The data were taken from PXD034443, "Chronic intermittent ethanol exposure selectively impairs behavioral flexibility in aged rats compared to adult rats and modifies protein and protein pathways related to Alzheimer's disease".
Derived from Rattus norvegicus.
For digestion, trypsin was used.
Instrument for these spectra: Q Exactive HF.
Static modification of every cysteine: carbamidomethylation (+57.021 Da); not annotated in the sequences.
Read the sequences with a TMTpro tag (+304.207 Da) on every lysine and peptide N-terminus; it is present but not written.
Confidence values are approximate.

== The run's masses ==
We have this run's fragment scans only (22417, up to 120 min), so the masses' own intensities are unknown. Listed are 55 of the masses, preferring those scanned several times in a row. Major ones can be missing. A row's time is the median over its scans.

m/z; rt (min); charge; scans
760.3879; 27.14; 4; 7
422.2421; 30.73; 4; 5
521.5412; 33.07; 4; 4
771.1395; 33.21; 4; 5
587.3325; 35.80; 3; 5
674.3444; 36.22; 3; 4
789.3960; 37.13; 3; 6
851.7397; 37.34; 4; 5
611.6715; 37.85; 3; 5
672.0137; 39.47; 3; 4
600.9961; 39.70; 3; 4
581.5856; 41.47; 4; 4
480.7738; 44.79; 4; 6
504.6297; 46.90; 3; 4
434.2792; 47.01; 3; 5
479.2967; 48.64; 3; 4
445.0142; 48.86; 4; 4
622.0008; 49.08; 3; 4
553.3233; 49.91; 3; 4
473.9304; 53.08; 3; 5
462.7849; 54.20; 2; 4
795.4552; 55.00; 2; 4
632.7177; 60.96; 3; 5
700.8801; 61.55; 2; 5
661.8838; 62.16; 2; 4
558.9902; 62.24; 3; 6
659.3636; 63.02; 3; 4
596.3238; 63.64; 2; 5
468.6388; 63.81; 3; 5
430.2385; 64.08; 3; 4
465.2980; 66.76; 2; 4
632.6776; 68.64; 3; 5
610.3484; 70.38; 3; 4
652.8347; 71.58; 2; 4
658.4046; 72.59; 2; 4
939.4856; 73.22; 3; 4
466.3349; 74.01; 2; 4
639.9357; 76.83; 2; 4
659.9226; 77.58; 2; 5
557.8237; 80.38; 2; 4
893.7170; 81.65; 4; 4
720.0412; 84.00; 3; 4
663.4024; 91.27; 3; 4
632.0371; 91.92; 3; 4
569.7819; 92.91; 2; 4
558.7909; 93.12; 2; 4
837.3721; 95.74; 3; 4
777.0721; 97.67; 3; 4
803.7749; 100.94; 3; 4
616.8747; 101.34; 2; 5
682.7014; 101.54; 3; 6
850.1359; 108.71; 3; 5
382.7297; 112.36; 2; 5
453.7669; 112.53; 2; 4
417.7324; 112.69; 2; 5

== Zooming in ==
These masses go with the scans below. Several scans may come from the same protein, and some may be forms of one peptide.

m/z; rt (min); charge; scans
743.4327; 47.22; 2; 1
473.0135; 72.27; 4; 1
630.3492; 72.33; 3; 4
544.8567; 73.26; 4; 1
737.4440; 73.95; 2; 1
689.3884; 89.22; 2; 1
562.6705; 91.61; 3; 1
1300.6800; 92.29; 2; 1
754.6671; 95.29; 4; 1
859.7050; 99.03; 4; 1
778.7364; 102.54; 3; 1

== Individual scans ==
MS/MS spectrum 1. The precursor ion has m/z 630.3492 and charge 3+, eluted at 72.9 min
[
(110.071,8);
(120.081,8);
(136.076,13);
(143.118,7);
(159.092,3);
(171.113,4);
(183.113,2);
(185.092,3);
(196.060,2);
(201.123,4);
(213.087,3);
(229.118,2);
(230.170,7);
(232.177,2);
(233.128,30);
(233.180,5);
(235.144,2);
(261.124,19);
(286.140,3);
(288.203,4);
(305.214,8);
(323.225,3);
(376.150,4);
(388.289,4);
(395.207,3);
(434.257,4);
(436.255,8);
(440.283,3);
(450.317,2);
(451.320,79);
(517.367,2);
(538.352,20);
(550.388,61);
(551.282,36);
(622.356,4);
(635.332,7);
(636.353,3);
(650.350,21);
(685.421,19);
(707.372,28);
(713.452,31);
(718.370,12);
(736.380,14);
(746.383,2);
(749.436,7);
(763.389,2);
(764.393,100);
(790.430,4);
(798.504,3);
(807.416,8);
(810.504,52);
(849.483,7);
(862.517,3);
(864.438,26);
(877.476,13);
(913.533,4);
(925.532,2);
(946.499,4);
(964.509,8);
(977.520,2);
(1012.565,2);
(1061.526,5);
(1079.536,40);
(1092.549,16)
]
Best match: MDVGGLSDPYVK
Certainty: firm, 99%
Ion assignments:
- 136.076: immonium Y
- 143.118: internal GL-28
- 171.113: internal GL
- 183.113: internal LS-18
- 185.092: internal DP-28
- 201.123: internal LS
- 213.087: internal DP
- 233.128: internal PY-28
- 261.124: internal PY
- 305.214: cleaved tag
- 376.150: internal DPY
- 436.255: b1
- 451.320: y1
- 550.388: y2
- 551.282: b2
- 622.356: a3
- 650.350: b3
- 707.372: b4
- 713.452: y3
- 746.383: b5-18
- 764.393: b5
- 810.504: y4
- 849.483: a6
- 877.476: b6
- 925.532: y5
- 946.499: b7-18
- 964.509: b7
- 1012.565: y6
- 1061.526: b8-18
- 1079.536: b8

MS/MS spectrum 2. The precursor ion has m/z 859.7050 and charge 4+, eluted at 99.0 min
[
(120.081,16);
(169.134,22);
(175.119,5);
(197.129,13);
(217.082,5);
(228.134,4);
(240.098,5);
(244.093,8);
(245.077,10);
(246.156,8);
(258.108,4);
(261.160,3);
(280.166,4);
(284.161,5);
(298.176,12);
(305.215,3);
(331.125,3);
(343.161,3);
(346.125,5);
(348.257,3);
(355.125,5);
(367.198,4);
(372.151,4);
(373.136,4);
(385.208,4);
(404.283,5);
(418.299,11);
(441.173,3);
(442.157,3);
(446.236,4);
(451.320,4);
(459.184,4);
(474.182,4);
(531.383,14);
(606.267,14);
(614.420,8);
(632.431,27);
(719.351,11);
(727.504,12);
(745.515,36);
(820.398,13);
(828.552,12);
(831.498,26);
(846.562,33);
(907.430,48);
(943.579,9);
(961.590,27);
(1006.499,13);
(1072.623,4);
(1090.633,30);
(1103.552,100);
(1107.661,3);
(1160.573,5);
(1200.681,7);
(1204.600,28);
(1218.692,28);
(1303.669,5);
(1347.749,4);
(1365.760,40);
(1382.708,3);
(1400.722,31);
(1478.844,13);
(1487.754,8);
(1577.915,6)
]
Best match: ILTLTDEQFLVQDQSPVTPVSTLCAEAR
Certainty: firm, 99%
Ion assignments:
- 120.081: immonium F
- 169.134: internal PV-28
- 175.119: y1
- 197.129: internal PV
- 217.082: internal TD
- 228.134: internal VQ
- 240.098: internal EQ-18
- 244.093: internal QD
- 245.077: internal DE
- 246.156: y2
- 258.108: internal EQ
- 261.160: internal FL
- 280.166: internal PVT-18
- 284.161: internal SPV
- 298.176: internal PVT
- 305.215: cleaved tag
- 331.125: internal DQS
- 343.161: internal VQD
- 346.125: internal TDE
- 355.125: internal DEQ-18
- 372.151: internal QDQ
- 373.136: internal DEQ
- 385.208: internal SPVT
- 418.299: b1
- 446.236: y4
- 459.184: internal QDQS
- 474.182: internal TDEQ
- 531.383: b2
- 606.267: y5
- 614.420: b3-18
- 632.431: b3
- 719.351: y6
- 727.504: b4-18
- 745.515: b4
- 820.398: y7
- 828.552: b5-18
- 846.562: b5
- 907.430: y8
- 943.579: b6-18
- 961.590: b6
- 1006.499: y9
- 1072.623: b7-18
- 1090.633: b7
- 1103.552: y10
- 1200.681: b8-18
- 1204.600: y11
- 1218.692: b8
- 1303.669: y12
- 1347.749: b9-18
- 1365.760: b9
- 1382.708: y13-18
- 1400.722: y13
- 1478.844: b10
- 1487.754: y14
- 1577.915: b11

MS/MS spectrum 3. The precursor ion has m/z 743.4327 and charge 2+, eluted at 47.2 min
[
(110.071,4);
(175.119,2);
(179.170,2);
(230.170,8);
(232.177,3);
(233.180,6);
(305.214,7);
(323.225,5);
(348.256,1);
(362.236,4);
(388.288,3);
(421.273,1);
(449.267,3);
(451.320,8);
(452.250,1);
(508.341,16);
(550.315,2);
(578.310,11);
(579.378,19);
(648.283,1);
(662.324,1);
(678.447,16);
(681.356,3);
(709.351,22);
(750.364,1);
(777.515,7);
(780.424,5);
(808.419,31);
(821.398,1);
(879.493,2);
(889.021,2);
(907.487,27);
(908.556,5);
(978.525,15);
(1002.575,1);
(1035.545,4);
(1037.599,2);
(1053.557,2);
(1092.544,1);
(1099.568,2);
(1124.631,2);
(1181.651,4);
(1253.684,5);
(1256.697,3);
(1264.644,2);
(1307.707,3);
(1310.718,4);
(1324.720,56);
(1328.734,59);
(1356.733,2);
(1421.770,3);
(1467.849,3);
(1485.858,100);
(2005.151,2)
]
Best match: GSEMVVAGK
Certainty: firm, 99%
Ion assignments:
- 305.214: cleaved tag
- 362.236: b1
- 421.273: a2
- 449.267: b2
- 451.320: y1
- 508.341: y2
- 550.315: a3
- 578.310: b3
- 579.378: y3
- 678.447: y4
- 681.356: a4
- 709.351: b4
- 777.515: y5
- 780.424: a5
- 808.419: b5
- 879.493: a6
- 907.487: b6
- 908.556: y6
- 978.525: b7
- 1035.545: b8
- 1037.599: y7
- 1124.631: y8
- 1485.858: p

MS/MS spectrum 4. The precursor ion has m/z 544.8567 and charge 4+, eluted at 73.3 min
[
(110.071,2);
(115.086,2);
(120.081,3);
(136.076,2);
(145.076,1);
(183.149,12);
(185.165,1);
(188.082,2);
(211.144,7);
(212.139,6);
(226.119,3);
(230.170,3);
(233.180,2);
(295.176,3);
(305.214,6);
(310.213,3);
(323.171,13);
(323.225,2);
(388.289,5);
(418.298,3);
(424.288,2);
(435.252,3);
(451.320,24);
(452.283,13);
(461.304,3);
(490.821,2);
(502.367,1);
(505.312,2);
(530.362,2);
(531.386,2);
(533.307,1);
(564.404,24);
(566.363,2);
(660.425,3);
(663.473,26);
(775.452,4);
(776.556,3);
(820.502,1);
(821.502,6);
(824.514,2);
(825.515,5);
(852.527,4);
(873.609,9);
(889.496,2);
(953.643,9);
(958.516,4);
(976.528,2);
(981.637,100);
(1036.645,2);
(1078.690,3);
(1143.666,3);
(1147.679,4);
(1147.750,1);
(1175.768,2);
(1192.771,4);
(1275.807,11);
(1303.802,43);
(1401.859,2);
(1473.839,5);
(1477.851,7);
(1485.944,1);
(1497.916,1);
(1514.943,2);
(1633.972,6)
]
Best match: FPKPPQPIVLK
Certainty: firm, 99%
Ion assignments:
- 120.081: immonium F
- 183.149: internal PI-28
- 211.144: internal PI
- 226.119: internal PQ
- 305.214: cleaved tag
- 310.213: internal PIV
- 323.171: internal PPQ
- 424.288: a1
- 451.320: y1
- 452.283: b1
- 502.367: internal PK-28
- 530.362: internal PK
- 533.307: internal PPQPI
- 564.404: y2
- 663.473: y3
- 776.556: y4
- 852.527: internal PKPPQ
- 873.609: y5
- 953.643: a3
- 981.637: b3
- 1078.690: b4
- 1275.807: a6
- 1303.802: b6

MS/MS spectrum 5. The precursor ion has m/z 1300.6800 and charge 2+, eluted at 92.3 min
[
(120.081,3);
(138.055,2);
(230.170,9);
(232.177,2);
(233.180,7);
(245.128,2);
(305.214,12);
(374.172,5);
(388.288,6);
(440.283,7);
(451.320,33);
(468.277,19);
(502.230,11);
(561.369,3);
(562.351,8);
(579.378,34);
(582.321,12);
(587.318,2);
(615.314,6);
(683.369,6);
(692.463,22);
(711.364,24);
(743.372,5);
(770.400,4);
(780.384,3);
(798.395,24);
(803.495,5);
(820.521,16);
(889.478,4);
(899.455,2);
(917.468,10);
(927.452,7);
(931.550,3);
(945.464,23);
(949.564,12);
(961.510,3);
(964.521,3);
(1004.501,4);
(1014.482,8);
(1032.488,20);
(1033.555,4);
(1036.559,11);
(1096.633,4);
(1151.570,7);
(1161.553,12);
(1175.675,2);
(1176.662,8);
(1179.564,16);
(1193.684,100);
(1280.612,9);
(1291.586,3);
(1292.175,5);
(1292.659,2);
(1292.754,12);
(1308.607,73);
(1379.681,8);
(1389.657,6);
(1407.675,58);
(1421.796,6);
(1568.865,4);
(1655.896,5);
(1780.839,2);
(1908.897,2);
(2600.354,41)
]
Best match: YNESFSFEVPFEQIQK
Certainty: firm, 99%
Ion assignments:
- 120.081: immonium F
- 245.128: internal PF
- 305.214: cleaved tag
- 374.172: internal PFE
- 440.283: a1
- 451.320: y1
- 468.277: b1
- 502.230: internal PFEQ
- 561.369: y2-18
- 562.351: y2-17
- 579.378: y2
- 582.321: b2
- 615.314: internal PFEQI
- 683.369: a3
- 692.463: y3
- 711.364: b3
- 743.372: internal PFEQIQ
- 770.400: a4
- 780.384: b4-18
- 798.395: b4
- 803.495: y4-17
- 820.521: y4
- 917.468: a5
- 927.452: b5-18
- 931.550: y5-18
- 945.464: b5
- 949.564: y5
- 1004.501: a6
- 1014.482: b6-18
- 1032.488: b6
- 1096.633: y6
- 1151.570: a7
- 1161.553: b7-18
- 1175.675: y7-18
- 1176.662: y7-17
- 1179.564: b7
- 1193.684: y7
- 1280.612: a8
- 1291.586: b8-17
- 1292.175: p-17^2+
- 1292.754: y8
- 1308.607: b8
- 1379.681: a9
- 1389.657: b9-18
- 1407.675: b9
- 1421.796: y9
- 1568.865: y10
- 1655.896: y11
- 1780.839: b12
- 1908.897: b13
- 2600.354: p

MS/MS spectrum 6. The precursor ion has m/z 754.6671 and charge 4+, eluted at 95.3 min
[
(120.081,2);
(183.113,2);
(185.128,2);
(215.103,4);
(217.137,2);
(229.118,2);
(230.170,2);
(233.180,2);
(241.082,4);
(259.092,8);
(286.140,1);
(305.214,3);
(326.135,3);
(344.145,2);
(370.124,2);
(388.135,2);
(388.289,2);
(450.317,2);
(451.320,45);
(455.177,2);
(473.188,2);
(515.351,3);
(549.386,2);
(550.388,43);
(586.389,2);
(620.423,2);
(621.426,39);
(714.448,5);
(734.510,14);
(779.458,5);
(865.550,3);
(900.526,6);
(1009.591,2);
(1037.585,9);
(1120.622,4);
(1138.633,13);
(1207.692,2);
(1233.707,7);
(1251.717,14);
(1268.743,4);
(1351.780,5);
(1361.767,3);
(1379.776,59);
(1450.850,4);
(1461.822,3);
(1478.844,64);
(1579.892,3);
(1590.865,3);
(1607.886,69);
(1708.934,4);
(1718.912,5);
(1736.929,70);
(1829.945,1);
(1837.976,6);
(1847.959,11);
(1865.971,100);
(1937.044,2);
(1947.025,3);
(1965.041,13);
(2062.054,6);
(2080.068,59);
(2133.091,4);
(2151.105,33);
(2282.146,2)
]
Best match: PIAQWHTLQVEEEVDAMLAVK
Certainty: firm, 98%
Ion assignments:
- 185.128: internal IA
- 215.103: internal VD
- 229.118: internal VE
- 241.082: internal EE-18
- 259.092: internal EE
- 286.140: internal VDA
- 305.214: cleaved tag
- 326.135: internal EVD-18
- 344.145: internal EVD
- 370.124: internal EEE-18
- 388.135: internal EEE
- 451.320: y1
- 473.188: internal EEVD
- 515.351: b2
- 550.388: y2
- 586.389: b3
- 621.426: y3
- 714.448: b4
- 734.510: y4
- 865.550: y5
- 900.526: b5
- 1009.591: a6
- 1037.585: b6
- 1120.622: b7-18
- 1138.633: b7
- 1233.707: b8-18
- 1251.717: b8
- 1351.780: a9
- 1361.767: b9-18
- 1379.776: b9
- 1450.850: a10
- 1461.822: b10-17
- 1478.844: b10
- 1579.892: a11
- 1590.865: b11-17
- 1607.886: b11
- 1708.934: a12
- 1718.912: b12-18
- 1736.929: b12
- 1837.976: a13
- 1847.959: b13-18
- 1865.971: b13
- 1937.044: a14
- 1947.025: b14-18
- 1965.041: b14
- 2062.054: b15-18
- 2080.068: b15
- 2133.091: b16-18
- 2151.105: b16
- 2282.146: b17

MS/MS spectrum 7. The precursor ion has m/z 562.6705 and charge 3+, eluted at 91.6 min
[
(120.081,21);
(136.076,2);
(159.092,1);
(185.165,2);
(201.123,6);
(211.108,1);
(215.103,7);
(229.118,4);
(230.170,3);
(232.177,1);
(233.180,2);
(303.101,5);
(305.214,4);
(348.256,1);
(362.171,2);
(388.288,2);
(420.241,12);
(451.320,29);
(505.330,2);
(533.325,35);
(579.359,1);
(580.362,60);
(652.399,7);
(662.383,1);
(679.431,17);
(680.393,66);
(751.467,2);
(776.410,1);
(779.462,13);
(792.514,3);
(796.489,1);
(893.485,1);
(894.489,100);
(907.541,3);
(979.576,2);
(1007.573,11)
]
Best match: DLFVDLVEK
Certainty: firm, 99%
Ion assignments:
- 120.081: immonium F
- 201.123: internal DL-28
- 215.103: internal VD
- 229.118: internal DL
- 305.214: cleaved tag
- 362.171: internal FVD
- 420.241: b1
- 451.320: y1
- 505.330: a2
- 533.325: b2
- 580.362: y2
- 652.399: a3
- 662.383: b3-18
- 679.431: y3
- 680.393: b3
- 751.467: a4
- 779.462: b4
- 792.514: y4
- 894.489: b5
- 907.541: y5
- 979.576: a6
- 1007.573: b6

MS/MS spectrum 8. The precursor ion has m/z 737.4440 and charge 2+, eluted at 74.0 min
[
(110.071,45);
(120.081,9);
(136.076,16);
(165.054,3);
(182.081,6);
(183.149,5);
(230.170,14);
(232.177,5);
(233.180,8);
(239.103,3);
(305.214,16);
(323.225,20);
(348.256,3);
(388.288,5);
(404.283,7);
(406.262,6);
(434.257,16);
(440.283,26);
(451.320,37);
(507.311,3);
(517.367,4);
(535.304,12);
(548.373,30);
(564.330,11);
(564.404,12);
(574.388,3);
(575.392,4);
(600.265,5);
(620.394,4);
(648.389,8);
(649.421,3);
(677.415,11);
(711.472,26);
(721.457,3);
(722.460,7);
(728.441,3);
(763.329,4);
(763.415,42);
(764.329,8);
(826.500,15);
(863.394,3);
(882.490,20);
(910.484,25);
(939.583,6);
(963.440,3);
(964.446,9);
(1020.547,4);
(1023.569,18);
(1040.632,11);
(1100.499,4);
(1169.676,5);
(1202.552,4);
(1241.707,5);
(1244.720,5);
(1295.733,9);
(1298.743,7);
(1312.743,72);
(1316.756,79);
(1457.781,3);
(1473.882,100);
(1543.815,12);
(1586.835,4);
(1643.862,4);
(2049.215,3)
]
Best match: ETIDFLK
Certainty: firm, 99%
Ion assignments:
- 120.081: immonium F
- 305.214: cleaved tag
- 406.262: a1
- 434.257: b1
- 451.320: y1
- 507.311: a2
- 535.304: b2
- 564.404: y2
- 620.394: a3
- 648.389: b3
- 711.472: y3
- 728.441: p-18^2+
- 763.415: b4
- 826.500: y4
- 882.490: a5
- 910.484: b5
- 939.583: y5
- 1023.569: b6
- 1040.632: y6
- 1473.882: p

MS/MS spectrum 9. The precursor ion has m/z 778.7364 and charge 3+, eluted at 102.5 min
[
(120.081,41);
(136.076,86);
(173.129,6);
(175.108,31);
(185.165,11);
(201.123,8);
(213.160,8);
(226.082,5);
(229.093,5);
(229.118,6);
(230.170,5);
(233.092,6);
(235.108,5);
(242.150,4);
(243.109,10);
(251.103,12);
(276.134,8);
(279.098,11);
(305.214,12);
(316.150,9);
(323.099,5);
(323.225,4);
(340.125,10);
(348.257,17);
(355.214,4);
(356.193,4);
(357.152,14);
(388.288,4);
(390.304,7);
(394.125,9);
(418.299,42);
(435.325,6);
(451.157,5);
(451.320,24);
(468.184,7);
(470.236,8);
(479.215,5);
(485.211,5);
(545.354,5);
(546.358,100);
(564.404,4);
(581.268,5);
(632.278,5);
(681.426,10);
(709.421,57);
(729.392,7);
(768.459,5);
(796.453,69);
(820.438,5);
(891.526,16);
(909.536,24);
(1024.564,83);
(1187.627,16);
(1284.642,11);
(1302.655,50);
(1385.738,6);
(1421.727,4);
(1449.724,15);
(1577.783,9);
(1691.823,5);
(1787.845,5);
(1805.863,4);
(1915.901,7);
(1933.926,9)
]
Best match: LQYSLDYDFQNNQLLVG
Certainty: firm, 99%
Ion assignments:
- 120.081: immonium F
- 136.076: immonium Y
- 173.129: internal SL-28
- 175.108: y2
- 185.165: internal LV-28
- 201.123: internal SL
- 213.160: internal LV
- 229.093: internal NN
- 229.118: internal LD
- 233.092: internal YS-18
- 242.150: internal QL
- 243.109: internal QN
- 251.103: internal YS
- 276.134: internal FQ
- 279.098: internal DY
- 305.214: cleaved tag
- 316.150: internal SLD
- 356.193: internal NQL
- 357.152: internal QNN
- 390.304: a1
- 394.125: internal DYD
- 418.299: b1
- 470.236: internal NNQL
- 479.215: internal YSLD
- 485.211: internal QNNQ
- 546.358: b2
- 681.426: a3
- 709.421: b3
- 768.459: a4
- 796.453: b4
- 891.526: b5-18
- 909.536: b5
- 1024.564: b6
- 1187.627: b7
- 1284.642: b8-18
- 1302.655: b8
- 1421.727: a9
- 1449.724: b9
- 1577.783: b10
- 1691.823: b11
- 1787.845: b12-18
- 1805.863: b12
- 1915.901: b13-18
- 1933.926: b13

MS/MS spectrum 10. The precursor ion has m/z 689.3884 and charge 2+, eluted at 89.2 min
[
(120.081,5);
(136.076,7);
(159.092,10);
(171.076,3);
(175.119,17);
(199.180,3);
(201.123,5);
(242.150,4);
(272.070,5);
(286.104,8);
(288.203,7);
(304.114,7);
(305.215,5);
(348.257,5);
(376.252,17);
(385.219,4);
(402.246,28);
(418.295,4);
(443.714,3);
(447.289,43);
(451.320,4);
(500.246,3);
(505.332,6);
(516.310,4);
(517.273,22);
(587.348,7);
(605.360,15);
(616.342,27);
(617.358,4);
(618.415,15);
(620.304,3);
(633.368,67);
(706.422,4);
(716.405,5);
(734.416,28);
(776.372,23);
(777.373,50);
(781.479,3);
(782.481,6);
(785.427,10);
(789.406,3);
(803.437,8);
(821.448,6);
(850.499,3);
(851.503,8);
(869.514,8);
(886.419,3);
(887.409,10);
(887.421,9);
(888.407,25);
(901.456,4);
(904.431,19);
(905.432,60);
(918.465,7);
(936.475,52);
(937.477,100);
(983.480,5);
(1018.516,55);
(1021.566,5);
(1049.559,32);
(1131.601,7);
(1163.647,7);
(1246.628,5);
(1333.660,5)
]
Best match: none found
Some peaks fit a peptide that may have been co-isolated: AAWTSDIIQCVDNIR, 3+, precursor 689.36. Ions: y1 175.119, y2 288.203, y3 402.246, b2 447.289, y4 517.273, y5 616.342, b3 633.368, b4 734.416, y6 776.372, b5 821.448, y7 904.431, b6 936.475, b7 1049.559

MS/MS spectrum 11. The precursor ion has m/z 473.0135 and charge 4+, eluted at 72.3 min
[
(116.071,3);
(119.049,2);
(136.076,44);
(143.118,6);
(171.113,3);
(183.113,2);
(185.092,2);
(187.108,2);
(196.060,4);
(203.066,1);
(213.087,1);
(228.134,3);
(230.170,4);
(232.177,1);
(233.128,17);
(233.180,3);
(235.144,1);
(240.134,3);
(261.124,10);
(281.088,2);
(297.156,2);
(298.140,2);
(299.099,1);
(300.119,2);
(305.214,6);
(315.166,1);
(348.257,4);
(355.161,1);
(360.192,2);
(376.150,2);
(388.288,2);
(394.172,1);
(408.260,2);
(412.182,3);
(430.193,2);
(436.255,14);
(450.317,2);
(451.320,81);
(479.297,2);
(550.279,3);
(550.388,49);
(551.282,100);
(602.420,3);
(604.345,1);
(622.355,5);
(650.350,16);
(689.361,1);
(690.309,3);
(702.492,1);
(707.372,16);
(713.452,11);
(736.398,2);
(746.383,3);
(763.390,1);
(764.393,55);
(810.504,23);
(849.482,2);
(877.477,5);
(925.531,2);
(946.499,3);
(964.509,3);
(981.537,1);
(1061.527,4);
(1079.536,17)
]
The same neutral mass as scan 1, at another charge. The peaks in common include that scan's b6, b7, b8, y1, y2, y3, y4 and y5.
Best match: MDVGGLSDPYVK
Certainty: firm, 99%
Ion assignments:
- 136.076: immonium Y
- 143.118: internal GL-28
- 171.113: internal GL
- 185.092: internal DP-28
- 203.066: internal SD
- 213.087: internal DP
- 228.134: internal GGL
- 233.128: internal PY-28
- 261.124: internal PY
- 300.119: internal SDP
- 305.214: cleaved tag
- 315.166: internal GGLS
- 360.192: internal PYV
- 376.150: internal DPY
- 408.260: a1
- 436.255: b1
- 451.320: y1
- 550.388: y2
- 551.282: b2
- 622.355: a3
- 650.350: b3
- 689.361: b4-18
- 707.372: b4
- 713.452: y3
- 736.398: a5
- 746.383: b5-18
- 764.393: b5
- 810.504: y4
- 849.482: a6
- 877.477: b6
- 925.531: y5
- 946.499: b7-18
- 964.509: b7
- 1061.527: b8-18
- 1079.536: b8

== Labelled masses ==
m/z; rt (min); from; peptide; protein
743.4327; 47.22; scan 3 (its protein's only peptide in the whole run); GSEMVVAGK; Itih4 (rests on one peptide)
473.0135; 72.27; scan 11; MDVGGLSDPYVK; Syt1 (or a close relative)
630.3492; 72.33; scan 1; MDVGGLSDPYVK; Syt1 (or a close relative)
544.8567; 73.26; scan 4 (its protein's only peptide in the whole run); FPKPPQPIVLK; Lama5 (rests on one peptide)
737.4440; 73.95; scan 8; ETIDFLK; Nav1
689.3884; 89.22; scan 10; no label; -
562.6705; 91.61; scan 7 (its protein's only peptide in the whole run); DLFVDLVEK; Fibp (rests on one peptide)
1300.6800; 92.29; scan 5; YNESFSFEVPFEQIQK; Syt1
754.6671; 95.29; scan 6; PIAQWHTLQVEEEVDAMLAVK; Syt1
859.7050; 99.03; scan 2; ILTLTDEQFLVQDQSPVTPVSTLCAEAR; Vps51
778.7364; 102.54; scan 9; LQYSLDYDFQNNQLLVG; Syt1

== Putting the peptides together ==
- Scans 1, 5, 6, 9 and 11: 4 peptides of Synaptotagmin-1 (Syt1, P21707). These scans cover residues 145-161, 302-313, 339-354 and 400-420 of its 421 residues. 1 of the peptides could also come from a close relative.